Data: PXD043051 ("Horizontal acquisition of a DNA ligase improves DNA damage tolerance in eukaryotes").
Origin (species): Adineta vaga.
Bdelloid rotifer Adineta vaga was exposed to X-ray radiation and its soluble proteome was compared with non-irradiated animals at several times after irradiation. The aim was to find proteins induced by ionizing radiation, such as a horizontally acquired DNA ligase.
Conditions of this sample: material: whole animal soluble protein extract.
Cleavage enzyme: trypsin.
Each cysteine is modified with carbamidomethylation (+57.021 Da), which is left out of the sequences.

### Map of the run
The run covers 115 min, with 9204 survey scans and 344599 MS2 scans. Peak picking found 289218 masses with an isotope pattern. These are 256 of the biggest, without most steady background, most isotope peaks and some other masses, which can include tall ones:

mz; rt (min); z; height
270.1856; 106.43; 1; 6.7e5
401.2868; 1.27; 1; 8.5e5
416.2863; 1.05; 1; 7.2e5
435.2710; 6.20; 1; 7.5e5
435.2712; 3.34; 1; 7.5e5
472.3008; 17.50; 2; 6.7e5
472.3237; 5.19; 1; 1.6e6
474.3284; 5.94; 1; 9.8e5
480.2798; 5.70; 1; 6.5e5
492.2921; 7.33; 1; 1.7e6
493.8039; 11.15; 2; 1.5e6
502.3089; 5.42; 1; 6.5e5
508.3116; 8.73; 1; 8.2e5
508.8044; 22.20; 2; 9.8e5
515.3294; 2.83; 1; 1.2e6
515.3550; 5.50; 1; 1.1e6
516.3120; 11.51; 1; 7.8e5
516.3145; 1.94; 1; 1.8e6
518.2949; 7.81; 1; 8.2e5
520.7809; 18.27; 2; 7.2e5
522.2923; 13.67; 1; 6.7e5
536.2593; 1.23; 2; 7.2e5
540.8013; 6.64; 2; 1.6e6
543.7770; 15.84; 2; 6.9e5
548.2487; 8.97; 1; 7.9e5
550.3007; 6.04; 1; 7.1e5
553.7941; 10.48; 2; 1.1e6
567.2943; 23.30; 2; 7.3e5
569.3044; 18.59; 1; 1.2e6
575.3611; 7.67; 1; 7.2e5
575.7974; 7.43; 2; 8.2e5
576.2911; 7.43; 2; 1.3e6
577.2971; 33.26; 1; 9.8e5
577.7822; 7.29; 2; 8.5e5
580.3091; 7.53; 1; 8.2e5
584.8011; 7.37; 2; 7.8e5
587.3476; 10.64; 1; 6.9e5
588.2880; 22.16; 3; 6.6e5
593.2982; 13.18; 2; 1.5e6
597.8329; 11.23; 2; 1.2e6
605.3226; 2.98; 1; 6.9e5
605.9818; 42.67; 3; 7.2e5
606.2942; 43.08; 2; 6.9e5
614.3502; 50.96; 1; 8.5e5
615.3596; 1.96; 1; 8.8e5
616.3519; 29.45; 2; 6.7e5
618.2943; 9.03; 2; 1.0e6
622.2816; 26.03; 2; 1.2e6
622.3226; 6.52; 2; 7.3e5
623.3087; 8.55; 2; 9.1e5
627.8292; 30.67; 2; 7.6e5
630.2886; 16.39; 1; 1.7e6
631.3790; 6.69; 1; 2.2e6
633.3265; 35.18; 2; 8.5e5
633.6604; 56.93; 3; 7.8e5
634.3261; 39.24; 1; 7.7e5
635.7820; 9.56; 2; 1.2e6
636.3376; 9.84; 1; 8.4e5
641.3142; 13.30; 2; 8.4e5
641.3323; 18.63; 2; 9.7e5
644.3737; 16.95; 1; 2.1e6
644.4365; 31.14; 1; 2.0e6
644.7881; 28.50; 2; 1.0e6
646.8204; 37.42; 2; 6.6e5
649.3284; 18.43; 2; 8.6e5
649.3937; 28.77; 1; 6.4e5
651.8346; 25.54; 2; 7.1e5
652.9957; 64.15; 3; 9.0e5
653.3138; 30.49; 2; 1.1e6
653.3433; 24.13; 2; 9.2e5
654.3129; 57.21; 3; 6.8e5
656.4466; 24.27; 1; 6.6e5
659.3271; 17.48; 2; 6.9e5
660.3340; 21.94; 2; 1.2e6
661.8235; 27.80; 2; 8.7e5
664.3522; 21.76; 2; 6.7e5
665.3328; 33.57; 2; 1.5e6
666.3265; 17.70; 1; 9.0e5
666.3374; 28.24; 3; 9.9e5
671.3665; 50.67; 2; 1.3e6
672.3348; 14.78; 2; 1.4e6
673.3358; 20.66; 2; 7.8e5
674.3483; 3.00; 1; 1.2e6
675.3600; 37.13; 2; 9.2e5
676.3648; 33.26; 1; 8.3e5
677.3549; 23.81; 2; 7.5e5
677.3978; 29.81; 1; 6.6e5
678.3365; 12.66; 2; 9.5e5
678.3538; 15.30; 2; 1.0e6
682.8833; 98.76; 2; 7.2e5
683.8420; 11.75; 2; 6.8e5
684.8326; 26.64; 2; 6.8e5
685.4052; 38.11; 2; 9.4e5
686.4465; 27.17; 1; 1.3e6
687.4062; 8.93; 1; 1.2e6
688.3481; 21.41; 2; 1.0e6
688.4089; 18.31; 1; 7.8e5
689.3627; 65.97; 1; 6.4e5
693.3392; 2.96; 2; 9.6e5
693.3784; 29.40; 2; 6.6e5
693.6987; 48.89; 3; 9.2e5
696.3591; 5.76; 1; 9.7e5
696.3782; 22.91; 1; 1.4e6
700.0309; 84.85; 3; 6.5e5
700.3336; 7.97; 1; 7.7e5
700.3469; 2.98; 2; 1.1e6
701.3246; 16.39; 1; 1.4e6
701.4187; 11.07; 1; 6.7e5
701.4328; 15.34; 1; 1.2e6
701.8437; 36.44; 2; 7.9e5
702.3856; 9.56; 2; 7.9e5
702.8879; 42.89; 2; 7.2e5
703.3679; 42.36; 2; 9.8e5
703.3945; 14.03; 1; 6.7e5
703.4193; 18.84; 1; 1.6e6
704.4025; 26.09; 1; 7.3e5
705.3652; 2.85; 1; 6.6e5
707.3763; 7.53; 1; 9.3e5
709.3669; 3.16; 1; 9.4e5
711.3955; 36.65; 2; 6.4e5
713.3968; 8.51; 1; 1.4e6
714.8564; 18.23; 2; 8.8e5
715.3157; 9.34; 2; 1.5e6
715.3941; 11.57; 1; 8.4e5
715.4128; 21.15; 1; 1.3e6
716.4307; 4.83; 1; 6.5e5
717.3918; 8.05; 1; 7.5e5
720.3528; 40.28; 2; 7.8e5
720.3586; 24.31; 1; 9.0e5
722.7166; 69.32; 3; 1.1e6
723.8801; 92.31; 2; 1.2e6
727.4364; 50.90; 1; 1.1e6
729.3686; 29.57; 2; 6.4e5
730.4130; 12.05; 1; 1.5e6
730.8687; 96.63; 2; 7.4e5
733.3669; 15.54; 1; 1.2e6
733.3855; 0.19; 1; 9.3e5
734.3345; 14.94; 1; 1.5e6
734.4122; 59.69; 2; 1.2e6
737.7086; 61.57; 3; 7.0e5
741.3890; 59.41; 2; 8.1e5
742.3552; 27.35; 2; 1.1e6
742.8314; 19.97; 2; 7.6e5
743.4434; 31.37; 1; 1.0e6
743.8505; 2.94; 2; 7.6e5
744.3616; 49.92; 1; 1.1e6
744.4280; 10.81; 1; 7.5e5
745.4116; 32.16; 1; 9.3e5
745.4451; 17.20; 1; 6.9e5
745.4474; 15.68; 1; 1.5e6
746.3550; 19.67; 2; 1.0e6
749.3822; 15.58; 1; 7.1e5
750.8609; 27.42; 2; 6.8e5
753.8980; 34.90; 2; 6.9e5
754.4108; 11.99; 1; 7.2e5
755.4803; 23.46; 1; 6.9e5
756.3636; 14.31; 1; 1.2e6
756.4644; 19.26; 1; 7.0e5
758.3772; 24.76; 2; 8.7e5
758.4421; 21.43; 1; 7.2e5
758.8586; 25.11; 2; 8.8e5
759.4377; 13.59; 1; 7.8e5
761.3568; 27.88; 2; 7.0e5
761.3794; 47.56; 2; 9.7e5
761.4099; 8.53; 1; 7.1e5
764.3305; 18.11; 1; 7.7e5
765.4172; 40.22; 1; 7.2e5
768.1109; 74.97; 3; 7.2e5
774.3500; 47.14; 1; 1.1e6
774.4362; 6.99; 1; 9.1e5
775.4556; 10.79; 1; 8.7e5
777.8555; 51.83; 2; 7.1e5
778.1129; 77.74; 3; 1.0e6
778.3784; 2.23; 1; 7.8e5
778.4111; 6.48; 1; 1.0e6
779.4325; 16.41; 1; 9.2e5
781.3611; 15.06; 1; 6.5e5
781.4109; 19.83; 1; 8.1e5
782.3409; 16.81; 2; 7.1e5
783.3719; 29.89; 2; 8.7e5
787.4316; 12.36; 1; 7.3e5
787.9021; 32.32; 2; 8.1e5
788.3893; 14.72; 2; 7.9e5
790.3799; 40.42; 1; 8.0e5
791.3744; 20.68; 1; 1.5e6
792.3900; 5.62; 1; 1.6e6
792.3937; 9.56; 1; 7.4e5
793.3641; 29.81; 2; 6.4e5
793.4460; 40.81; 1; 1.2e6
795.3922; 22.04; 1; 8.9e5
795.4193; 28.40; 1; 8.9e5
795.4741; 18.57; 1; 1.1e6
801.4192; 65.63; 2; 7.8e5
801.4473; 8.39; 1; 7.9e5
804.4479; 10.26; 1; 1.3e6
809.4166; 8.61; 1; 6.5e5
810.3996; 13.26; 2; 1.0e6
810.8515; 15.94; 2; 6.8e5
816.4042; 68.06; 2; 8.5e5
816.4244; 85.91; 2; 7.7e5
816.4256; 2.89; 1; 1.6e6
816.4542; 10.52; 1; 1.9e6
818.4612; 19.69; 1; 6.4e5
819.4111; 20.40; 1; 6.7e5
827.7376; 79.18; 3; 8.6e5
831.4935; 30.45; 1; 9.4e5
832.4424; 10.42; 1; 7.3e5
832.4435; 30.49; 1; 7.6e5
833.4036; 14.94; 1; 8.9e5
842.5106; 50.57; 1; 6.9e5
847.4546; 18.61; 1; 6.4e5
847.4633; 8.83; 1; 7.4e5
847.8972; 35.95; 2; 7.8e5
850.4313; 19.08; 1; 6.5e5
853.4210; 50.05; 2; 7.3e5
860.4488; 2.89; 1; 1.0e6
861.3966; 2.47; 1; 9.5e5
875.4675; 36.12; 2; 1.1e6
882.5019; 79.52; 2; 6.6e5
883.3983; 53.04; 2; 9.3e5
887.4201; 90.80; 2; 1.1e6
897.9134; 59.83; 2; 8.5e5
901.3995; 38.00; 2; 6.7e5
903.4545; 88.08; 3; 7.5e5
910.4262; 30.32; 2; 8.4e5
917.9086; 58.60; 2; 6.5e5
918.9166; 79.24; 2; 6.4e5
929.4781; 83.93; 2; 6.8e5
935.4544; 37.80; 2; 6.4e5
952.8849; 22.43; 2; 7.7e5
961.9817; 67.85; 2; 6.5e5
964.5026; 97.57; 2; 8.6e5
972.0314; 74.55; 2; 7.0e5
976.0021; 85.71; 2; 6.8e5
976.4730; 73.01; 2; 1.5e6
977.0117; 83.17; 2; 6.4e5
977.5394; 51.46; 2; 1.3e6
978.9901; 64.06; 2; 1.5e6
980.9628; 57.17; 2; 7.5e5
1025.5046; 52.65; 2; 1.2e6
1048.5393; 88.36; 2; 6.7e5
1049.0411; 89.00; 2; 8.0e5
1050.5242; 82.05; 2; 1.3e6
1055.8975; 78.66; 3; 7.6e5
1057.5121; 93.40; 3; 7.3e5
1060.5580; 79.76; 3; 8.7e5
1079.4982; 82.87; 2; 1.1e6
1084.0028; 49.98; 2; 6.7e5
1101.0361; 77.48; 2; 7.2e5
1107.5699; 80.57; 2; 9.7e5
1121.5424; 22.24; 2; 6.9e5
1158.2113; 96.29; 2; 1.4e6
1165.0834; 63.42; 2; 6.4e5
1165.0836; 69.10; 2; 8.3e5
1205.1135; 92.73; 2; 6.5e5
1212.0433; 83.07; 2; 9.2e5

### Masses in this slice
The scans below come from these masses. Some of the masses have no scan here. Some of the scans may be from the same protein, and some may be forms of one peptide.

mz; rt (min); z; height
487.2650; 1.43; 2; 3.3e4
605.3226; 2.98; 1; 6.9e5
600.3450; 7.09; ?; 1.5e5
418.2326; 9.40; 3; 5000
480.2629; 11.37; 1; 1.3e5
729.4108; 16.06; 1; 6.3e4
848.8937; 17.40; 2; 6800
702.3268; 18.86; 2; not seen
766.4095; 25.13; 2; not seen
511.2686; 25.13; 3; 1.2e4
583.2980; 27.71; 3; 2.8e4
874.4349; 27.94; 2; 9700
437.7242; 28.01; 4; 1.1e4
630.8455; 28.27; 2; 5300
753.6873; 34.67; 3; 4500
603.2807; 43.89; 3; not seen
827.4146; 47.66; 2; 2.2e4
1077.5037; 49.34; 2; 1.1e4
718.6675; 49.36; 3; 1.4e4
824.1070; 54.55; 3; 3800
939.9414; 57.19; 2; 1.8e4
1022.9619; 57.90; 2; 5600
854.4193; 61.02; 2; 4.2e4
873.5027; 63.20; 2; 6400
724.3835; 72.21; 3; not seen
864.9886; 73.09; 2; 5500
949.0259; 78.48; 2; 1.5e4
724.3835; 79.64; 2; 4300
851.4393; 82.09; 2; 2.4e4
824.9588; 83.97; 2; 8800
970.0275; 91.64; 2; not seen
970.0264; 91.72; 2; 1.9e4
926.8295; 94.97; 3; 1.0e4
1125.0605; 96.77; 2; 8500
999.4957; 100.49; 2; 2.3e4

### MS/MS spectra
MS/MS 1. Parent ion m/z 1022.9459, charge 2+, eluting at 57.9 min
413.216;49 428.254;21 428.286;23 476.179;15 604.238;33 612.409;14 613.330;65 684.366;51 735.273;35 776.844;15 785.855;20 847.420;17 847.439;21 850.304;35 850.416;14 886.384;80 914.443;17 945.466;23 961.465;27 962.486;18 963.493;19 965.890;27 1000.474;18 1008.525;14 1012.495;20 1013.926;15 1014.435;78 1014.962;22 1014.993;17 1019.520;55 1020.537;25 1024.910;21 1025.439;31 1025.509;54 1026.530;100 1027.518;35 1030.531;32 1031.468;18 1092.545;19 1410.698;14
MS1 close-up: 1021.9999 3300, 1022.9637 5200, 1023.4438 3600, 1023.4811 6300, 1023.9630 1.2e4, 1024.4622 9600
Interpretation: SWSDQMDSFNYASLHEK
P(correct): 0.99
Could also be: none in contention
Fragment ions: 413.216 [y3+]; 476.179 [b4+]; 604.238 [b5+]; 613.330 [y5+]; 684.366 [y6+]; 735.273 [b6+]; 776.844 [y13-NH3++]; 847.439 [y7+]; 850.304 [b7+]; 886.384 [y15++]; 961.465 [y8+]; 1013.926 [precursor-H2O++]; 1014.435 [precursor-NH3++]

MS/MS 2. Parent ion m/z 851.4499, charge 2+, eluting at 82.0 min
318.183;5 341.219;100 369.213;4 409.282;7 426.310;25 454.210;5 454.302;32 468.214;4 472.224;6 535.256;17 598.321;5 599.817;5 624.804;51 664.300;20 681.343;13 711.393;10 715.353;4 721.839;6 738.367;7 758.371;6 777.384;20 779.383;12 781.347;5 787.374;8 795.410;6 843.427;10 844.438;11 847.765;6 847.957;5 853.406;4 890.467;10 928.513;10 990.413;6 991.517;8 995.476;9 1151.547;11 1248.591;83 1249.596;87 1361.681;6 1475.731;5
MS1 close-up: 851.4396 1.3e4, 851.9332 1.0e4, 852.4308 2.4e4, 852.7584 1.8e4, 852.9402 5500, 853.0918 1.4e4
Interpretation: LLNLPCTLLECDLK
P(correct): 0.99
Could also be: none in contention
Fragment ions: 341.219 [b3+]; 426.310 [a4+]; 454.302 [b4+]; 472.224 [internal LPCT]; 535.256 [y4+]; 624.804 [y10++]; 664.300 [y5+]; 681.343 [y11++]; 711.393 [b6+]; 738.367 [y12++]; 777.384 [y6+]; 795.410 [b7-NH3+]; 890.467 [y7+]; 991.517 [y8+]; 1151.547 [y9+]; 1248.591 [y10+]; 1249.596 [y10+ isotope]; 1361.681 [y11+]; 1475.731 [y12+]

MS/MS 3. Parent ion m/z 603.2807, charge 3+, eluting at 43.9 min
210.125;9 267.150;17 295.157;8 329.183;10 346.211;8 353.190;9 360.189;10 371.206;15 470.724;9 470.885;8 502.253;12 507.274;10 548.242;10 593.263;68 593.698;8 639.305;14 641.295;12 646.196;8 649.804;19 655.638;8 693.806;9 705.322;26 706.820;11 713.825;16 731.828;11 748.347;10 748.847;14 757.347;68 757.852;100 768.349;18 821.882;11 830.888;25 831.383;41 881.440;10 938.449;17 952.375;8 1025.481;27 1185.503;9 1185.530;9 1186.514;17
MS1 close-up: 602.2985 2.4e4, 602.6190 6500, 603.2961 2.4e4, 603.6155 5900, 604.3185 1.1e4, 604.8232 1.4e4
Interpretation: FFSQICSGLEHMHSK
P(correct): 0.99
Could also be: none in contention
Fragment ions: 267.150 [a2+]; 329.183 [internal SQI]; 353.190 [y3-H2O+]; 371.206 [y3+]; 502.253 [y4+]; 593.263 [y10++]; 639.305 [y5+]; 641.295 [y11-NH3++]; 649.804 [y11++]; 705.322 [y12-NH3++]; 713.825 [y12++]; 748.347 [y13-H2O++]; 748.847 [y13-NH3++]; 757.347 [y13++]; 757.852 [y13++ isotope]; 768.349 [y6+]; 821.882 [y14-H2O++]; 830.888 [y14++]; 831.383 [y14++ isotope]; 881.440 [y7+]; 938.449 [y8+]; 1025.481 [y9+]; 1185.503 [y10+]

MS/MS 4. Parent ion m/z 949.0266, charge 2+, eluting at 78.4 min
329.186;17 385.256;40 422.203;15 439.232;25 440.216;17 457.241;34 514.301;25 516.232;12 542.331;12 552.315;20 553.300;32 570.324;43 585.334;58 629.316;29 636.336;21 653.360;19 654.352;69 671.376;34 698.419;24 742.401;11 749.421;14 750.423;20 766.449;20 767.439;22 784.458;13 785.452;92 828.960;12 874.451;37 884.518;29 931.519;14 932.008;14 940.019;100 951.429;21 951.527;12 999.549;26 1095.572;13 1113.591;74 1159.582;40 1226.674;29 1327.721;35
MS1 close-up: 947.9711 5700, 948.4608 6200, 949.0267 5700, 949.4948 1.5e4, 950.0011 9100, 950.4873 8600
Interpretation: QLSQLTLNDVSLAELPR
P(correct): 0.99
Could also be: none in contention
Fragment ions: 329.186 [b3+]; 385.256 [y3+]; 439.232 [b4-H2O+]; 440.216 [b4-NH3+]; 457.241 [b4+]; 514.301 [y4+]; 542.331 [a5+]; 552.315 [b5-H2O+]; 553.300 [b5-NH3+]; 570.324 [b5+]; 585.334 [y5+]; 653.360 [b6-H2O+]; 654.352 [b6-NH3+]; 671.376 [b6+]; 698.419 [y6+]; 766.449 [b7-H2O+]; 784.458 [b7+]; 785.452 [y7+]; 884.518 [y8+]; 940.019 [precursor-H2O++]; 999.549 [y9+]; 1095.572 [b10-NH3+]; 1113.591 [y10+]; 1226.674 [y11+]; 1327.721 [y12+]

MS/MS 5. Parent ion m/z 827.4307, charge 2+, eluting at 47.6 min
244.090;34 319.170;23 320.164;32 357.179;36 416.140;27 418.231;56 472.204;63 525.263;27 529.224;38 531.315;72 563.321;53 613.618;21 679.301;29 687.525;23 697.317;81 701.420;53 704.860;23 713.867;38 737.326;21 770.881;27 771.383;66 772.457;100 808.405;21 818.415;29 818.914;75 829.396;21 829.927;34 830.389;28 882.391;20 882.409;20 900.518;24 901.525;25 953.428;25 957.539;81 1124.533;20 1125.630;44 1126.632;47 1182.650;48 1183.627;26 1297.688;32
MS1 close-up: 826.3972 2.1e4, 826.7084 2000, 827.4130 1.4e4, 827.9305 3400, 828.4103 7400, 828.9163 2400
Interpretation: INEDGPAGQAGLLVGDK
P(correct): 0.99
Could also be: none in contention
Fragment ions: 357.179 [b3+]; 416.140 [internal NEDG]; 418.231 [y4+]; 472.204 [b4+]; 529.224 [b5+]; 531.315 [y5+]; 563.321 [y12++]; 679.301 [b7-H2O+]; 697.317 [b7+]; 701.420 [y7+]; 704.860 [y15-H2O++]; 713.867 [y15++]; 770.881 [y16++]; 772.457 [y8+]; 818.415 [precursor-H2O++]; 818.914 [precursor-NH3++]; 882.391 [b9+]; 900.518 [y9+]; 901.525 [y9+ isotope]; 953.428 [b10+]; 957.539 [y10+]; 1125.630 [y12+]; 1126.632 [y12+ isotope]; 1182.650 [y13+]; 1297.688 [y14+]

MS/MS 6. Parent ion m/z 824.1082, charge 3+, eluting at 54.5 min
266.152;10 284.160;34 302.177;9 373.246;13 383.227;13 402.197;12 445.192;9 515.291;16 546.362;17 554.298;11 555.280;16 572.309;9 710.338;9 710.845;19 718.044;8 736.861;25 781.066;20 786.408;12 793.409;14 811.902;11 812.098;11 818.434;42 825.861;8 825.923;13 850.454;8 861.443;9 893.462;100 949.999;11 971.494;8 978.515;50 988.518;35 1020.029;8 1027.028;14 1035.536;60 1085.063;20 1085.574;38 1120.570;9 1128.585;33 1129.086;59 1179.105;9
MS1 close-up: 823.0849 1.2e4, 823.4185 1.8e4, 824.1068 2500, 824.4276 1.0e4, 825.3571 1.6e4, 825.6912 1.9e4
Interpretation: LVSVNGISLINCEHSEAVSALKK at M+2
P(correct): 0.70
Could also be: LVSVN[Deamidated]GISLINCEHSEAVSALKK at M+1 (0.15)
The extra dalton could be deamidation or an isotope peak.
Fragment ions (best match): 546.362 [y5+]; 736.861 [y13++]; 793.409 [y14++]; 893.462 [y16++]; 949.999 [y17++]; 978.515 [y18++]; 1027.028 [y19-NH3++]; 1035.536 [y19++]; 1085.063 [y20++]; 1085.574 [y20++ isotope]; 1128.585 [y21++]; 1129.086 [y21++ isotope]

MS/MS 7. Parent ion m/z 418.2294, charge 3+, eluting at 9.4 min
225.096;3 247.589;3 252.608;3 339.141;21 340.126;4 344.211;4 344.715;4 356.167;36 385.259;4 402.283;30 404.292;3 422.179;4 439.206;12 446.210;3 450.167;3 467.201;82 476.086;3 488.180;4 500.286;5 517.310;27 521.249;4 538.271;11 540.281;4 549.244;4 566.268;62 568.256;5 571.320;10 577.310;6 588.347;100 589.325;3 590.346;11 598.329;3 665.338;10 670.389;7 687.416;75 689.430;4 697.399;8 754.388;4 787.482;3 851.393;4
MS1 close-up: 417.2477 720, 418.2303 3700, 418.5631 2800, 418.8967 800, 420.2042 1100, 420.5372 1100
Interpretation: no reliable match

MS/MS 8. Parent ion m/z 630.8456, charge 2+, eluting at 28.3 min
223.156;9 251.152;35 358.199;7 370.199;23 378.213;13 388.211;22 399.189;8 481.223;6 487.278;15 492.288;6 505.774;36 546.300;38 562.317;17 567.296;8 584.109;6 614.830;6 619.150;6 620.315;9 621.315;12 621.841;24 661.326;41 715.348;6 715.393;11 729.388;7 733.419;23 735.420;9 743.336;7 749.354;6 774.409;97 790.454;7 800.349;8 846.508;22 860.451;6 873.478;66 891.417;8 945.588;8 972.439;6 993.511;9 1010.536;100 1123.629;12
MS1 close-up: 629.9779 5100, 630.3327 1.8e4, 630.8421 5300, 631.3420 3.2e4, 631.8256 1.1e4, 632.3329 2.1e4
Interpretation: HLHVLDLSGNR
P(correct): 0.99
Could also be: none in contention
Fragment ions: 223.156 [a2+]; 251.152 [b2+]; 358.199 [b6++]; 370.199 [b3-H2O+]; 388.211 [b3+]; 487.278 [b4+]; 505.774 [y9++]; 546.300 [y5+]; 562.317 [y10++]; 621.841 [precursor-H2O++]; 661.326 [y6+]; 715.393 [b6+]; 774.409 [y7+]; 873.478 [y8+]; 993.511 [y9-NH3+]; 1010.536 [y9+]; 1123.629 [y10+]

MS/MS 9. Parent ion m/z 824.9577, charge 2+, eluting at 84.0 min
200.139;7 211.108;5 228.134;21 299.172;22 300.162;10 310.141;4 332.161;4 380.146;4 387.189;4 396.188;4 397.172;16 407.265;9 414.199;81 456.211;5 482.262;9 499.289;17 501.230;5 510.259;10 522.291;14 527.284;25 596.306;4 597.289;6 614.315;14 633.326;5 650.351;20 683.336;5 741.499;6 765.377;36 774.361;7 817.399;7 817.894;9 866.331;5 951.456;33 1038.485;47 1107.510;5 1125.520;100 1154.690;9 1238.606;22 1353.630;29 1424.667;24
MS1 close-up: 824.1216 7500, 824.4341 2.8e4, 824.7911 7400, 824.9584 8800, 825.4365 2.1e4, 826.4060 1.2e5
Interpretation: SPFYGENLNLILLR
P(correct): 0.30
Could also be: SPFYGENLNLLLLR (0.30)
Mass alone cannot separate the I and L versions.
Fragment ions (best match): 332.161 [b3+]; 741.499 [y6+]; 1154.690 [y10+]

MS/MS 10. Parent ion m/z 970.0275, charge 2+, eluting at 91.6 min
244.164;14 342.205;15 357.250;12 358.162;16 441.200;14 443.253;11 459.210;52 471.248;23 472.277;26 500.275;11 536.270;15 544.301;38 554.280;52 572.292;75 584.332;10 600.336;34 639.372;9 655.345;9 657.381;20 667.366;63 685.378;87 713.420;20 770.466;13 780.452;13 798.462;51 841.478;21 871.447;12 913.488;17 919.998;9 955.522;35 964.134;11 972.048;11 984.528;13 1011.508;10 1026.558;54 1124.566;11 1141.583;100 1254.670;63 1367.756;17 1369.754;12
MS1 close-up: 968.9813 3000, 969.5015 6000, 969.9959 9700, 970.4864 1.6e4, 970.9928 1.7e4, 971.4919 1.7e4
Interpretation: TLEDLLLDANQLQDLPK
P(correct): 0.99
Could also be: none in contention
Fragment ions: 244.164 [y2+]; 342.205 [internal DLL]; 357.250 [y3+]; 358.162 [internal LED]; 441.200 [b4-H2O+]; 459.210 [b4+]; 471.248 [internal LEDL]; 472.277 [y4+]; 544.301 [a5+]; 554.280 [b5-H2O+]; 572.292 [b5+]; 600.336 [y5+]; 657.381 [a6+]; 667.366 [b6-H2O+]; 685.378 [b6+]; 713.420 [y6+]; 770.466 [a7+]; 780.452 [b7-H2O+]; 798.462 [b7+]; 841.478 [y7+]; 913.488 [b8+]; 955.522 [y8+]; 984.528 [b9+]; 1026.558 [y9+]; 1124.566 [y10-NH3+]; 1141.583 [y10+]; 1254.670 [y11+]; 1367.756 [y12+]

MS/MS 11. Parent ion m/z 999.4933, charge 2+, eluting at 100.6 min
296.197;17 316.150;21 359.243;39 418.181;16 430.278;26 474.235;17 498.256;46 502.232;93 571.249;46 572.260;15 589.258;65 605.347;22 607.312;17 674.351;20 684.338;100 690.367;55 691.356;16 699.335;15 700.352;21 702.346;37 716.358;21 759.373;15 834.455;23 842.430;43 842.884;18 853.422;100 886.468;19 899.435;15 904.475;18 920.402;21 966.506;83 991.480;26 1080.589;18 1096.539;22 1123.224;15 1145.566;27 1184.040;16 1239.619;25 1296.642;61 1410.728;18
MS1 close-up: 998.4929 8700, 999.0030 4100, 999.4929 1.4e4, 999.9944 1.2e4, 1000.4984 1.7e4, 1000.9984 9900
Interpretation: SDIWSLGCILYEMAALR
P(correct): 0.99
Could also be: none in contention
Fragment ions: 316.150 [b3+]; 359.243 [y3+]; 430.278 [y4+]; 474.235 [a4+]; 502.232 [b4+]; 571.249 [b5-H2O+]; 589.258 [b5+]; 674.351 [a6+]; 684.338 [b6-H2O+]; 690.367 [y6+]; 702.346 [b6+]; 759.373 [b7+]; 853.422 [y7+]; 966.506 [y8+]; 1145.566 [b10+]; 1239.619 [y10+]; 1296.642 [y11+]

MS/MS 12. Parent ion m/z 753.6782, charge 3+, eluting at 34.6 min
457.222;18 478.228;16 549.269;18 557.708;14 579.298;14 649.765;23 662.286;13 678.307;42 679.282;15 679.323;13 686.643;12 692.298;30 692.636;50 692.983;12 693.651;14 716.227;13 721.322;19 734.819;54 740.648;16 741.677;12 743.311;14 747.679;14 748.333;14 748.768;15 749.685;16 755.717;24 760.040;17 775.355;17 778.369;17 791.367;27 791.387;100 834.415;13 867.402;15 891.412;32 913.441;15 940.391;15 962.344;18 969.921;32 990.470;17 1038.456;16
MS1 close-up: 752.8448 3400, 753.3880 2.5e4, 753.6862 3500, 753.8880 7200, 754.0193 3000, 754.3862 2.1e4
Interpretation: AIHEQMDDDKDGLIEASESR
P(correct): 0.90
Could also be: none in contention
Fragment ions: 478.228 [y4+]; 549.269 [y5+]; 579.298 [b5+]; 649.765 [b11++]; 678.307 [y6+]; 734.819 [b13++]; 747.679 [precursor-H2O+++]; 775.355 [y14++]; 791.367 [b14++]; 791.387 [y7+]; 891.412 [b16++]; 940.391 [b8+]

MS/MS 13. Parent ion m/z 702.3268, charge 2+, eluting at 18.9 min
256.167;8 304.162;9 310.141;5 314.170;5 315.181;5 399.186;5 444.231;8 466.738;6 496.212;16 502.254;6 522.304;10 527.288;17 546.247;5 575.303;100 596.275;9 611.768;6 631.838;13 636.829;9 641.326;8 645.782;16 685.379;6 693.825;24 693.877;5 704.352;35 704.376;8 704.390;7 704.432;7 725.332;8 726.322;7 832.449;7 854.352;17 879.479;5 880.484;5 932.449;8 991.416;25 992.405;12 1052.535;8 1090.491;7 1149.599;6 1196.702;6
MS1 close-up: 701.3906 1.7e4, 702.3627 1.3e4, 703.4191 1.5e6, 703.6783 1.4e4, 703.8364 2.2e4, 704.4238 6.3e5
Interpretation: unknown

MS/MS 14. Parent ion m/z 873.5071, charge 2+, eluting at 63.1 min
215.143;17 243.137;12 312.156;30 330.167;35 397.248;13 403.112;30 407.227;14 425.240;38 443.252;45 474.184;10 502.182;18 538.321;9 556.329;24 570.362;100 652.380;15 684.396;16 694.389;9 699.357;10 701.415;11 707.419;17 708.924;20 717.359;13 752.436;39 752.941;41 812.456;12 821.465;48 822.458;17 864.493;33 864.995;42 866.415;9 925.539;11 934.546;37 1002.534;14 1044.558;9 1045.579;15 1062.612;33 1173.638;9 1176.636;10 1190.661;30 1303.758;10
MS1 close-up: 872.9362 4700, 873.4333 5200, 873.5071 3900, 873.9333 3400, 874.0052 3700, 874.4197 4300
Interpretation: EISLLQQLNHPNVIK
P(correct): 0.99
Could also be: none in contention
Fragment ions: 215.143 [a2+]; 243.137 [b2+]; 312.156 [b3-H2O+]; 330.167 [b3+]; 425.240 [b4-H2O+]; 443.252 [b4+]; 538.321 [b5-H2O+]; 556.329 [b5+]; 570.362 [y5+]; 652.380 [y11++]; 684.396 [b6+]; 707.419 [y6+]; 708.924 [y12++]; 752.436 [y13++]; 752.941 [y13++ isotope]; 812.456 [b7+]; 821.465 [y7+]; 864.493 [precursor-H2O++]; 864.995 [precursor-NH3++]; 925.539 [b8+]; 934.546 [y8+]; 1045.579 [y9-NH3+]; 1062.612 [y9+]; 1173.638 [y10-NH3+]; 1176.636 [b10+]; 1190.661 [y10+]; 1303.758 [y11+]

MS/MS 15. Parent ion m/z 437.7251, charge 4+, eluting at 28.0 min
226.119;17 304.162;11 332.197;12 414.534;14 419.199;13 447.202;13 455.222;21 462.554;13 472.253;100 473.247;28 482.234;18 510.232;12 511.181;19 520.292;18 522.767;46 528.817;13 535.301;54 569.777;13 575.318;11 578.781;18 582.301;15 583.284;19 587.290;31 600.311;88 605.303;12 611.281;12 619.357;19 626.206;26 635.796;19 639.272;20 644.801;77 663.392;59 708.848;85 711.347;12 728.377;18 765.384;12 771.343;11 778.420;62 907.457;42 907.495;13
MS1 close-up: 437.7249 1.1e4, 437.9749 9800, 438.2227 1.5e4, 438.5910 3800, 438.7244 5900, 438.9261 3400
Interpretation: FALKDEHEDKVNFR
P(correct): 0.99
Could also be: none in contention
Fragment ions: 332.197 [b3+]; 419.199 [y3-NH3+]; 510.232 [internal KDEH]; 511.181 [internal DEHE]; 522.767 [y8++]; 535.301 [y4+]; 575.318 [b5+]; 578.781 [y9-NH3++]; 587.290 [y9++]; 635.796 [y10-H2O++]; 644.801 [y10++]; 663.392 [y5+]; 708.848 [y11++]; 765.384 [y12++]; 778.420 [y6+]; 907.457 [y7+]

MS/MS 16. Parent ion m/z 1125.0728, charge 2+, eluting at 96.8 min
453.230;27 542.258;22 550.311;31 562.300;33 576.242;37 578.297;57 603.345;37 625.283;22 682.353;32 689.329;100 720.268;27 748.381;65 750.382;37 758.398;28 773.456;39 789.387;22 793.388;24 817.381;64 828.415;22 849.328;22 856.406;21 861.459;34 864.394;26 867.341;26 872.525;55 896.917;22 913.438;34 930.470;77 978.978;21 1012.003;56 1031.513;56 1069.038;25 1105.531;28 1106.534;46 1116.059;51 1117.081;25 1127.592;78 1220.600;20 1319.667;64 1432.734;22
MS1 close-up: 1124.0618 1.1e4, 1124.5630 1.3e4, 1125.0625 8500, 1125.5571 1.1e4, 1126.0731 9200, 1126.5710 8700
Interpretation: FQNADLQITIEDLWTQWK
P(correct): 0.99
Could also be: none in contention
Fragment ions: 562.300 [y4+]; 576.242 [b5+]; 689.329 [b6+]; 748.381 [y5+]; 789.387 [a7+]; 817.381 [b7+]; 861.459 [y6+]; 913.438 [b8-NH3+]; 930.470 [b8+]; 978.978 [y16-NH3++]; 1031.513 [b9+]; 1105.531 [y8+]; 1116.059 [precursor-H2O++]; 1127.592 [b10-NH3+]; 1319.667 [y10+]; 1432.734 [y11+]
Probable second peptide in the scan: SGETEDTFIADLVVGLGTGQIK, charge 2, m/z 1125.58; its peaks: 603.345 [y6+]; 720.268 [b7+]; 773.456 [y8+]; 867.341 [b8+]; 872.525 [y9+]

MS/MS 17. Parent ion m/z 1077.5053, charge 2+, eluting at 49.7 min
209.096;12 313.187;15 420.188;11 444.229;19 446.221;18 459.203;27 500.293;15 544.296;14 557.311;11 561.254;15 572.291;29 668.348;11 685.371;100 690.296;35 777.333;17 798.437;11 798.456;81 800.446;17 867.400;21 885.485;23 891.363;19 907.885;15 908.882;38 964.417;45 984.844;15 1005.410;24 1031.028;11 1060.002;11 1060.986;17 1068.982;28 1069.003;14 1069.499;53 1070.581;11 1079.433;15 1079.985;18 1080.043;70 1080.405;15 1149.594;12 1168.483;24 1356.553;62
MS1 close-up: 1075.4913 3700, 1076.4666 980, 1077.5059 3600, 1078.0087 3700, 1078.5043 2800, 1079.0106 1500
Interpretation: IIICGQISTYNNSEDDPSK
P(correct): 0.99
Could also be: none in contention
Fragment ions: 313.187 [y3-H2O+]; 444.229 [internal IICG]; 446.221 [y4+]; 459.203 [internal ICGQ]; 500.293 [b4+]; 557.311 [b5+]; 561.254 [y5+]; 668.348 [b6-NH3+]; 685.371 [b6+]; 690.296 [y6+]; 777.333 [y7+]; 798.456 [b7+]; 885.485 [b8+]; 891.363 [y8+]; 907.885 [y16++]; 964.417 [y17++]; 1005.410 [y9+]; 1068.982 [precursor-NH3++]; 1149.594 [b10+]; 1168.483 [y10+]; 1356.553 [y12+]

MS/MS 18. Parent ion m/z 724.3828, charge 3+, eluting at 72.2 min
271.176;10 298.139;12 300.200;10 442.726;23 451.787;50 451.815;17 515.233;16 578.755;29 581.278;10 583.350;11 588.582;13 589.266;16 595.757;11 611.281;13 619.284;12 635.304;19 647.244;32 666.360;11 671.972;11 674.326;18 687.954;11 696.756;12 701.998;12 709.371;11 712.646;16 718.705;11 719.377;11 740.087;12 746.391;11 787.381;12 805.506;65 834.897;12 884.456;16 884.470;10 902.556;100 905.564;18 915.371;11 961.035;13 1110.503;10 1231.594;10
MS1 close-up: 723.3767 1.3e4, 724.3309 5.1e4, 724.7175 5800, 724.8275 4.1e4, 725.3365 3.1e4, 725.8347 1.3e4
Interpretation: LDCSGNPLANNLPPGIIHLR
P(correct): 0.60
Could also be: none in contention
Fragment ions: 271.176 [y2-NH3+]; 451.787 [y8++]; 647.244 [b6+]; 718.705 [precursor-NH3+++]; 805.506 [y7+]; 902.556 [y8+]

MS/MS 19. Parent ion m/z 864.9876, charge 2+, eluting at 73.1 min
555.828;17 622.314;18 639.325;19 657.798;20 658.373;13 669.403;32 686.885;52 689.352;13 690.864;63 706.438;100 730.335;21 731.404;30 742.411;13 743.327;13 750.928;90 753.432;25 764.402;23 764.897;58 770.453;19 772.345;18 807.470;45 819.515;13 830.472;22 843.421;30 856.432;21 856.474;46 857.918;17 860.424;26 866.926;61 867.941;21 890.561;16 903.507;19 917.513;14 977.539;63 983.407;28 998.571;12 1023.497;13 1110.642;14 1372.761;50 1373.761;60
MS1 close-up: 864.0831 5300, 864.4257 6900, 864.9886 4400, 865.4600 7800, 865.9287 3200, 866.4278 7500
Interpretation: DIKPANIFVSAEGIVR
P(correct): 0.90
Could also be: none in contention
Fragment ions: 622.314 [b6-NH3+]; 686.885 [y13++]; 731.404 [y7+]; 742.411 [y14-NH3++]; 750.928 [y14++]; 807.470 [y15++]; 830.472 [y8+]; 856.474 [precursor-NH3++]; 977.539 [y9+]; 998.571 [b9+]; 1372.761 [y13+]; 1373.761 [y13+ isotope]

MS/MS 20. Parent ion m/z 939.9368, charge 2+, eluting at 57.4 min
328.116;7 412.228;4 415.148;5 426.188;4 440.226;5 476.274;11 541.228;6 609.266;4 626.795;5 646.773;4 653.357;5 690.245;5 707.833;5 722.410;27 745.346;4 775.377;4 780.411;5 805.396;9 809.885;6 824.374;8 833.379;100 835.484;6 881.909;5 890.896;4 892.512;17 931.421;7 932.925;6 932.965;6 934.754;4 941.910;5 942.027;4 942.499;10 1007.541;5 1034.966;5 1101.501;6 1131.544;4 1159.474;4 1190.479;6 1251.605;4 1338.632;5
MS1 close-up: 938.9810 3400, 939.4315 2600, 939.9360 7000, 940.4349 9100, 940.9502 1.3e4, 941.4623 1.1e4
Interpretation: VNPDDSEDDGIFVTEVK
P(correct): 0.99
Could also be: none in contention
Fragment ions: 328.116 [internal PDD]; 415.148 [internal PDDS]; 476.274 [y4+]; 541.228 [b5+]; 722.410 [y6+]; 824.374 [y15-H2O++]; 833.379 [y15++]; 835.484 [y7+]; 892.512 [y8+]; 931.421 [precursor-NH3++]; 1007.541 [y9+]; 1251.605 [y11+]; 1338.632 [y12+]

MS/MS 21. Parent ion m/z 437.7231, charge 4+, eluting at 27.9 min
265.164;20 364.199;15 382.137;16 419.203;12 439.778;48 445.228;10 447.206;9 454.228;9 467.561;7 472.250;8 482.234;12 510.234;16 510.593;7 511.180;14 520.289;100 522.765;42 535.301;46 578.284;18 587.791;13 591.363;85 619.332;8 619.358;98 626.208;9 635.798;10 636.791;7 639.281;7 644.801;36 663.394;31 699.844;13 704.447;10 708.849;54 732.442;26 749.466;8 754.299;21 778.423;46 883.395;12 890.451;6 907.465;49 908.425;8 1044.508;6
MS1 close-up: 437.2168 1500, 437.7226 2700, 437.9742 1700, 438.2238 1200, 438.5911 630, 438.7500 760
The same precursor as scan 15 and at about the same time. Recurring here: that scan's y4+, y5+, y6+, y7+, y8++, y10++ and y11++.
Interpretation: FALKDEHEDKVNFR
P(correct): 0.99
Could also be: none in contention
Fragment ions: 382.137 [internal DEH]; 419.203 [y3-NH3+]; 445.228 [y7-H2O++]; 510.234 [internal KDEH]; 510.593 [y12+++]; 511.180 [internal DEHE]; 522.765 [y8++]; 535.301 [y4+]; 578.284 [y9-H2O++]; 635.798 [y10-H2O++]; 644.801 [y10++]; 663.394 [y5+]; 699.844 [y11-H2O++]; 708.849 [y11++]; 778.423 [y6+]; 907.465 [y7+]

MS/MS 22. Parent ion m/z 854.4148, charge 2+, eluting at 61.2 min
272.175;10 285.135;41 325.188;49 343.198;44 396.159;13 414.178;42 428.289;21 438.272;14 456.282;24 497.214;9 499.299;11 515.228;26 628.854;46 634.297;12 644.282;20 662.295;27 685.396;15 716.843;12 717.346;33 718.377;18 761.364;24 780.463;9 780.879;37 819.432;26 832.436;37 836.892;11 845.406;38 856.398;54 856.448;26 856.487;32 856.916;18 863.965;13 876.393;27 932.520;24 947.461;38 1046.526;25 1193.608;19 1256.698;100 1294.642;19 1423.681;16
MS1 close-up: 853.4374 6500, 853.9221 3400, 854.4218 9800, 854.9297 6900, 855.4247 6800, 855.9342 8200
Interpretation: FHETFVDGFENLPR
P(correct): 0.99
Could also be: none in contention
Fragment ions: 272.175 [y2+]; 285.135 [b2+]; 325.188 [internal NLP]; 414.178 [b3+]; 497.214 [b4-H2O+]; 499.299 [y4+]; 515.228 [b4+]; 634.297 [a5+]; 644.282 [b5-H2O+]; 662.295 [b5+]; 761.364 [b6+]; 780.879 [y13++]; 832.436 [y7+]; 845.406 [precursor-H2O++]; 876.393 [b7+]; 947.461 [y8+]; 1046.526 [y9+]; 1193.608 [y10+]; 1294.642 [y11+]; 1423.681 [y12+]

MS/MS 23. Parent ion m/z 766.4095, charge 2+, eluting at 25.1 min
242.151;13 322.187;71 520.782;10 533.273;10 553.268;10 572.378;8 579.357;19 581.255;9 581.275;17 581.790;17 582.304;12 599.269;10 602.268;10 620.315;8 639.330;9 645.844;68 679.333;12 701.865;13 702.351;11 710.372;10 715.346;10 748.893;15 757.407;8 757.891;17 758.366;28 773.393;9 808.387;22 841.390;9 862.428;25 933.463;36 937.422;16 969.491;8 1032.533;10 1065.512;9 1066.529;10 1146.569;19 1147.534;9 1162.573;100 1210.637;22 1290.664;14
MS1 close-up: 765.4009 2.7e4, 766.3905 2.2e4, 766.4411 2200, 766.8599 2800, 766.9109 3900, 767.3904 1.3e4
Interpretation: LQKPKEEEIDFR
P(correct): 0.99
Could also be: none in contention
Fragment ions: 242.151 [b2+]; 322.187 [y2+]; 533.273 [y8++]; 581.790 [y9++]; 645.844 [y10++]; 679.333 [y5+]; 757.407 [precursor-H2O++]; 757.891 [precursor-NH3++]; 808.387 [y6+]; 937.422 [y7+]; 1065.512 [y8+]; 1162.573 [y9+]; 1210.637 [b10+]; 1290.664 [y10+]

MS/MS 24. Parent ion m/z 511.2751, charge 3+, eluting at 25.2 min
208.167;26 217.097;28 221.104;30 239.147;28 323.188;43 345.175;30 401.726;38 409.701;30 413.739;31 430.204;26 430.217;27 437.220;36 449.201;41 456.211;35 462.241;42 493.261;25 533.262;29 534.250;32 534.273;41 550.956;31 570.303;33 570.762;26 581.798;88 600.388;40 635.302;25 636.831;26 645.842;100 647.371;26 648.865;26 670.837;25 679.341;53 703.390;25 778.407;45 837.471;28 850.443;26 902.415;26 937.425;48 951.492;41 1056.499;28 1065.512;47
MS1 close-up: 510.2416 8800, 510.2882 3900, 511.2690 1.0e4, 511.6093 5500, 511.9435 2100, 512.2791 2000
The same neutral mass as scan 23, in a different charge state and at about the same time. Shared peaks include that scan's y5+, y7+, y8+, y8++, y9++ and y10++.
Interpretation: LQKPKEEEIDFR
P(correct): 0.99
Could also be: none in contention
Fragment ions: 437.220 [y3+]; 533.262 [y8++]; 581.798 [y9++]; 636.831 [y10-H2O++]; 645.842 [y10++]; 670.837 [b11-NH3++]; 679.341 [y5+]; 937.425 [y7+]; 1065.512 [y8+]

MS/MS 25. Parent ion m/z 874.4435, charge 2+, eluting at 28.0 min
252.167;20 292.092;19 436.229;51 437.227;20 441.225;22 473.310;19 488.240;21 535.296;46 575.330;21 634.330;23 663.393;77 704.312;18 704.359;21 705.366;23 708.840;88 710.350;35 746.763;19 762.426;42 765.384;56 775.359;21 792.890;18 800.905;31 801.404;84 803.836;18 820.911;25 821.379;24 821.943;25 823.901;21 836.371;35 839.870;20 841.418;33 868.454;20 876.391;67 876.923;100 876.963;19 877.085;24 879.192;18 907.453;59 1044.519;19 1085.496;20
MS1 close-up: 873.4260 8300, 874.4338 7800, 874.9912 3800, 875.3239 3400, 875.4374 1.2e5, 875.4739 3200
The same neutral mass as scan 15, in a different charge state and at about the same time. Recurring here: scan 15's y4+, y5+, y7+, y11++ and y12++.
Interpretation: FALKDEHEDKVNFR
P(correct): 0.99
Could also be: none in contention
Fragment ions: 436.229 [y3+]; 535.296 [y4+]; 663.393 [y5+]; 704.359 [b6+]; 708.840 [y11++]; 765.384 [y12++]; 800.905 [y13++]; 841.418 [b7+]; 907.453 [y7+]; 1044.519 [y8+]; 1085.496 [b9+]

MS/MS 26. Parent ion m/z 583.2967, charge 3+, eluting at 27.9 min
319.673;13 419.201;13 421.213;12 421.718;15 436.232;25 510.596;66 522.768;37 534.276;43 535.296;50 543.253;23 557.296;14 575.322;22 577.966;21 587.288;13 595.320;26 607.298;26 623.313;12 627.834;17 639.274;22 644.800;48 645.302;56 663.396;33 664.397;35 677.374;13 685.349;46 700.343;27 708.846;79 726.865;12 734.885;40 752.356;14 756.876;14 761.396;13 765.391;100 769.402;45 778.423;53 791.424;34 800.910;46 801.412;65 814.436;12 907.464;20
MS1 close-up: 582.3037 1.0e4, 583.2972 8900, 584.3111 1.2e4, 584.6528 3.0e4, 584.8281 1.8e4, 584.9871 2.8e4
The same neutral mass as scan 15, in a different charge state and at about the same time. Recurring here: that scan's y5+, y6+, y7+, y8++, y9++, y10++, y11++ and y12++.
Interpretation: FALKDEHEDKVNFR
P(correct): 0.99
Could also be: none in contention
Fragment ions: 419.201 [y3-NH3+]; 421.213 [b7++]; 436.232 [y3+]; 510.596 [y12+++]; 522.768 [y8++]; 534.276 [y13+++]; 535.296 [y4+]; 543.253 [b9++]; 575.322 [b5+]; 587.288 [y9++]; 607.298 [b10++]; 644.800 [y10++]; 645.302 [y10++ isotope]; 663.396 [y5+]; 700.343 [y11-NH3++]; 708.846 [y11++]; 756.876 [y12-NH3++]; 761.396 [y6-NH3+]; 765.391 [y12++]; 778.423 [y6+]; 800.910 [y13++]; 801.412 [y13++ isotope]; 907.464 [y7+]

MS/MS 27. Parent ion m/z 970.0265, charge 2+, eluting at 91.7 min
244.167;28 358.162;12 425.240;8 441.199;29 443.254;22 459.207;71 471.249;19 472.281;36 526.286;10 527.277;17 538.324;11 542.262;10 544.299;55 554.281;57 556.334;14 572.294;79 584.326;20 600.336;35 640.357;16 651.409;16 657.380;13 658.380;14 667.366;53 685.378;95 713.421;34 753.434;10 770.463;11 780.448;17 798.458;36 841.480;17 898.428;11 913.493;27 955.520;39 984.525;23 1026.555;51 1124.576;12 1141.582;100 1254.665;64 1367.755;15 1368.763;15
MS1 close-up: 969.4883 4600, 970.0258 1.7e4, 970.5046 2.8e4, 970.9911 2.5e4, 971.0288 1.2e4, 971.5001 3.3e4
The same precursor as scan 10 and at about the same time. Recurring here: that scan's y5+, y6+, y7+, y8+, y9+, y10+, y11+ and y12+.
Interpretation: TLEDLLLDANQLQDLPK
P(correct): 0.99
Could also be: none in contention
Fragment ions: 244.167 [y2+]; 358.162 [internal LED]; 441.199 [b4-H2O+]; 459.207 [b4+]; 471.249 [internal LEDL]; 472.281 [y4+]; 544.299 [a5+]; 554.281 [b5-H2O+]; 572.294 [b5+]; 600.336 [y5+]; 657.380 [a6+]; 667.366 [b6-H2O+]; 685.378 [b6+]; 713.421 [y6+]; 770.463 [a7+]; 780.448 [b7-H2O+]; 798.458 [b7+]; 841.480 [y7+]; 913.493 [b8+]; 955.520 [y8+]; 984.525 [b9+]; 1026.555 [y9+]; 1124.576 [y10-NH3+]; 1141.582 [y10+]; 1254.665 [y11+]; 1367.755 [y12+]; 1368.763 [y12+ isotope]

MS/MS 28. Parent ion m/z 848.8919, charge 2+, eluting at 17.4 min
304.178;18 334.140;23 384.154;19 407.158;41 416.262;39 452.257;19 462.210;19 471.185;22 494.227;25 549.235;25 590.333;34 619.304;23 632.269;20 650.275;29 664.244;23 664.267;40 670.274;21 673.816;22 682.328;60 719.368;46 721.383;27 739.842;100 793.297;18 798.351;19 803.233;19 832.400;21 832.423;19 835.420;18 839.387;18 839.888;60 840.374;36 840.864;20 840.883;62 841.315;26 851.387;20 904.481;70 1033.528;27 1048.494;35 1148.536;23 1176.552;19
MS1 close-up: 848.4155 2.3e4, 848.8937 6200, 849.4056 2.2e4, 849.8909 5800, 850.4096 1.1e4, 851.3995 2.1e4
Interpretation: FADQSDEGKESSLQR
P(correct): 0.99
Could also be: none in contention
Fragment ions: 334.140 [b3+]; 416.262 [y3+]; 549.235 [b5+]; 590.333 [y5+]; 632.269 [b12-H2O++]; 664.267 [b6+]; 673.816 [y12-NH3++]; 682.328 [y12++]; 719.368 [y6+]; 739.842 [y13++]; 793.297 [b7+]; 839.888 [precursor-H2O++]; 840.374 [precursor-NH3++]; 840.883 [precursor-NH3++ isotope]; 904.481 [y8+]; 1033.528 [y9+]; 1148.536 [y10+]

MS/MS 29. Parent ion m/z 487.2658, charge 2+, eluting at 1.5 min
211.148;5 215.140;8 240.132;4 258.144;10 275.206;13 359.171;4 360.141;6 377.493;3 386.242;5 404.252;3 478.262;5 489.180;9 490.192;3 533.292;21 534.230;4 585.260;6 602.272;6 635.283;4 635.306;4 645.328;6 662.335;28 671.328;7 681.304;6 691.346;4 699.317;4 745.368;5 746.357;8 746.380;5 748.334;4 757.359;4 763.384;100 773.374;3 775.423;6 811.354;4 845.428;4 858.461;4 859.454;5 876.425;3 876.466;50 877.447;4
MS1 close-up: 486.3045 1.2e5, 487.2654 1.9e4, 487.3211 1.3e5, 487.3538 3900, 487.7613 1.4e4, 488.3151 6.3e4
Interpretation: PLTEEEKK
P(correct): 0.99
Could also be: none in contention
Fragment ions: 211.148 [b2+]; 215.140 [internal LT]; 258.144 [y4-H2O++]; 275.206 [y2+]; 360.141 [internal TEE]; 386.242 [y3-H2O+]; 404.252 [y3+]; 478.262 [precursor-H2O++]; 489.180 [internal TEEE]; 533.292 [y4+]; 662.335 [y5+]; 671.328 [a6+]; 681.304 [b6-H2O+]; 699.317 [b6+]; 745.368 [y6-H2O+]; 746.357 [y6-NH3+]; 763.384 [y6+]; 858.461 [y7-H2O+]; 859.454 [y7-NH3+]; 876.466 [y7+]

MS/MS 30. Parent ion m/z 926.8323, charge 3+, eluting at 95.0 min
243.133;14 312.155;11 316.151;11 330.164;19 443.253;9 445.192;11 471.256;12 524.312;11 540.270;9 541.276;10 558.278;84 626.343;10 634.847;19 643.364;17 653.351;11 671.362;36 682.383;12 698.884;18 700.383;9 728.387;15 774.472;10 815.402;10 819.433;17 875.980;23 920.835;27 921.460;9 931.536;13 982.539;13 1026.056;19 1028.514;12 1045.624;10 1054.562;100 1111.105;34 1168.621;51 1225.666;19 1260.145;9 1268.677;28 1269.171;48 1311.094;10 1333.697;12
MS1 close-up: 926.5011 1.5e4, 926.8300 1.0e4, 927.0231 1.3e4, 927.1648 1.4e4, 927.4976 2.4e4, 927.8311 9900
Interpretation: LESLDLGSNVIEQLPPHM[Oxidation]SNLQSLK
P(correct): 0.90
Could also be: none in contention
Fragment ions: 243.133 [b2+]; 312.155 [b3-H2O+]; 316.151 [internal SLD]; 330.164 [b3+]; 443.253 [b4+]; 445.192 [internal ESLD]; 540.270 [b5-H2O+]; 558.278 [b5+]; 653.351 [b6-H2O+]; 671.362 [b6+]; 728.387 [b7+]; 815.402 [b8+]; 819.433 [y14++]; 875.980 [y15++]; 920.835 [precursor-H2O+++]; 982.539 [y17++]; 1026.056 [y18++]; 1028.514 [b10+]; 1054.562 [y19++]; 1111.105 [y20++]; 1168.621 [y21++]; 1260.145 [b23++]; 1268.677 [y23++]; 1269.171 [y23++ isotope]

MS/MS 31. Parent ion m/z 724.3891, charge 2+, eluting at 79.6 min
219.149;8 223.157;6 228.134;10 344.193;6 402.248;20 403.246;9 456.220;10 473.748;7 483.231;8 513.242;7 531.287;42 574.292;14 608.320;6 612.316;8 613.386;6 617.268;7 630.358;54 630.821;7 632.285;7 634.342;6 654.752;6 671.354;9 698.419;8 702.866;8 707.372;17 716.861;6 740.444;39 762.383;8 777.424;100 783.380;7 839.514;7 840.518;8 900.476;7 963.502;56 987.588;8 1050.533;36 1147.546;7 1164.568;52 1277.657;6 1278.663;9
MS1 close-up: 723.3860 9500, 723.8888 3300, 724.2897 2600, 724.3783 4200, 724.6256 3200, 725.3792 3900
Interpretation: GLLNSWFVEVQR
P(correct): 0.99
Could also be: none in contention
Fragment ions: 228.134 [internal LN]; 402.248 [y3+]; 473.748 [y7-NH3++]; 531.287 [y4+]; 630.358 [y5+]; 630.821 [y10-NH3++]; 671.354 [b6+]; 777.424 [y6+]; 900.476 [b8-NH3+]; 963.502 [y7+]; 1050.533 [y8+]; 1147.546 [y9-NH3+]; 1164.568 [y9+]; 1277.657 [y10+]; 1278.663 [y10+ isotope]

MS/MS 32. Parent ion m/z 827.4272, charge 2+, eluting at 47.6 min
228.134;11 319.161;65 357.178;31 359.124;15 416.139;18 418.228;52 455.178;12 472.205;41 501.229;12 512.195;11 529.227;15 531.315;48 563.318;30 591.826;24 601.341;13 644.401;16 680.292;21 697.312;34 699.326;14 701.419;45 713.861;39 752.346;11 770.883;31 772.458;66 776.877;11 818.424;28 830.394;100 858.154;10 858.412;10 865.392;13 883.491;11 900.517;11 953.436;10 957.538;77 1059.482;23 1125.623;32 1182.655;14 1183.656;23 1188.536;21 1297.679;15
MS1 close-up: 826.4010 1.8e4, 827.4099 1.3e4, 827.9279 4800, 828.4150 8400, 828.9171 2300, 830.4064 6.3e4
Same precursor as scan 5 and at about the same time. Shared peaks include scan 5's y9+, y10+, y12+, y12++, y13+, y14+, y15++ and y16++.
Interpretation: INEDGPAGQAGLLVGDK
P(correct): 0.99
Could also be: none in contention
Fragment ions: 228.134 [b2+]; 319.161 [y3+]; 357.178 [b3+]; 416.139 [internal NEDG]; 418.228 [y4+]; 455.178 [b4-NH3+]; 472.205 [b4+]; 501.229 [a5+]; 512.195 [b5-NH3+]; 529.227 [b5+]; 531.315 [y5+]; 563.318 [y12++]; 591.826 [y13++]; 644.401 [y6+]; 680.292 [b7-NH3+]; 697.312 [b7+]; 701.419 [y7+]; 713.861 [y15++]; 770.883 [y16++]; 772.458 [y8+]; 818.424 [precursor-H2O++]; 883.491 [y9-NH3+]; 900.517 [y9+]; 953.436 [b10+]; 957.538 [y10+]; 1125.623 [y12+]; 1182.655 [y13+]; 1297.679 [y14+]

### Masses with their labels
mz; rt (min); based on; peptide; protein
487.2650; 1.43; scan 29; PLTEEEKK; Troponin I (A0A816EP16)
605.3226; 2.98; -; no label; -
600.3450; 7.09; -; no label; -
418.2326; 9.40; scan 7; no label; -
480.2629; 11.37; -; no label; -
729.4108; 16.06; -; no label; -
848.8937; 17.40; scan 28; FADQSDEGKESSLQR; PDZ domain-containing protein (A0A814GVU4)
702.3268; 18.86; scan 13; no label; -
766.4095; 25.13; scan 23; LQKPKEEEIDFR; Troponin I (A0A816EP16)
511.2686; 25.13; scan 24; LQKPKEEEIDFR; Troponin I (A0A816EP16)
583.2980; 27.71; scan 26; FALKDEHEDKVNFR; Troponin I (A0A816EP16)
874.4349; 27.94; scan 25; FALKDEHEDKVNFR; Troponin I (A0A816EP16)
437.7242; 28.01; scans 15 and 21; FALKDEHEDKVNFR; Troponin I (A0A816EP16)
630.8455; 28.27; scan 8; HLHVLDLSGNR; PDZ domain-containing protein (A0A814GVU4)
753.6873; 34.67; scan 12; AIHEQMDDDKDGLIEASESR; SAM domain-containing protein (A0A814Y0W5)
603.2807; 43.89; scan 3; FFSQICSGLEHMHSK; Ubiquitin-conjugating enzyme E2 J2 (A0A814JK76)
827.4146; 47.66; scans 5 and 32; INEDGPAGQAGLLVGDK; PDZ domain-containing protein (A0A814GVU4)
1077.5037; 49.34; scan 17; IIICGQISTYNNSEDDPSK; 15-oxoprostaglandin 13-reductase (A0A815BLL6)
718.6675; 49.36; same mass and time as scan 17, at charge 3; IIICGQISTYNNSEDDPSK; 15-oxoprostaglandin 13-reductase (A0A815BLL6)
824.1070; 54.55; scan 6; LVSVNGISLINCEHSEAVSALKK at M+2 (uncertain); PDZ domain-containing protein (A0A814GVU4)
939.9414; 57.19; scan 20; VNPDDSEDDGIFVTEVK; PDZ domain-containing protein (A0A814GVU4)
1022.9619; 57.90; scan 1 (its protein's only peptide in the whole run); SWSDQMDSFNYASLHEK; Uncharacterized protein (A0A814FGD1) (rests on one peptide)
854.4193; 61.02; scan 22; FHETFVDGFENLPR; 15-oxoprostaglandin 13-reductase (A0A815BLL6)
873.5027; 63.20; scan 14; EISLLQQLNHPNVIK; a variant or close relative of Ubiquitin-conjugating enzyme E2 J2 (A0A814JK76)
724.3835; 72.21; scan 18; LDCSGNPLANNLPPGIIHLR (uncertain); PDZ domain-containing protein (A0A814GVU4), if the peptide is right
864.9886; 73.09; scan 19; DIKPANIFVSAEGIVR; Ubiquitin-conjugating enzyme E2 J2 (A0A814JK76)
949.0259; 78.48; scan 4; QLSQLTLNDVSLAELPR; PDZ domain-containing protein (A0A814GVU4)
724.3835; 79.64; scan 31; GLLNSWFVEVQR; SAM domain-containing protein (A0A814Y0W5)
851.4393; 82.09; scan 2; LLNLPCTLLECDLK; PDZ domain-containing protein (A0A814GVU4)
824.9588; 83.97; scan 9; SPFYGENLNLILLR (only a guess); Ubiquitin-conjugating enzyme E2 J2 (A0A814JK76), if the peptide is right
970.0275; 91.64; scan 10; TLEDLLLDANQLQDLPK; PDZ domain-containing protein (A0A814GVU4)
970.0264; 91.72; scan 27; TLEDLLLDANQLQDLPK; PDZ domain-containing protein (A0A814GVU4)
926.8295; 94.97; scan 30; LESLDLGSNVIEQLPPHM[Oxidation]SNLQSLK; a variant or close relative of PDZ domain-containing protein (A0A814GVU4)
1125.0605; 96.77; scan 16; FQNADLQITIEDLWTQWK; a variant or close relative of SAM domain-containing protein (A0A814Y0W5)
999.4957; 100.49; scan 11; SDIWSLGCILYEMAALR; Ubiquitin-conjugating enzyme E2 J2 (A0A814JK76)

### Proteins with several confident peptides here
- Scans 2, 4, 5, 6, 8, 10, 20, 27, 28, 30 and 32: 9 peptides of PDZ domain-containing protein (EDS130_LOCUS14904, A0A814GVU4, Adineta ricciae) or of its close relatives. Scan 18 may belong here too.
- Scans 3, 11, 14 and 19: 4 peptides of Ubiquitin-conjugating enzyme E2 J2 (XAT740_LOCUS15117, A0A814JK76, Adineta ricciae) or of its close relatives. Scan 9 may belong here too.
- Scans 12, 16 and 31: 3 peptides of SAM domain-containing protein (EDS130_LOCUS26526, A0A814Y0W5, Adineta ricciae) or of its close relatives.
- Scans 15, 21, 23, 24, 25, 26 and 29: 3 peptides of Troponin I (EDS130_LOCUS27885, A0A816EP16, Adineta ricciae). These scans cover residues 7-14, 158-169 and 179-192 of its 208 residues.
- Scans 17 and 22: 2 peptides of 15-oxoprostaglandin 13-reductase (EDS130_LOCUS29046, A0A815BLL6, Adineta ricciae). These scans cover residues 261-279 and 328-341 of its 359 residues.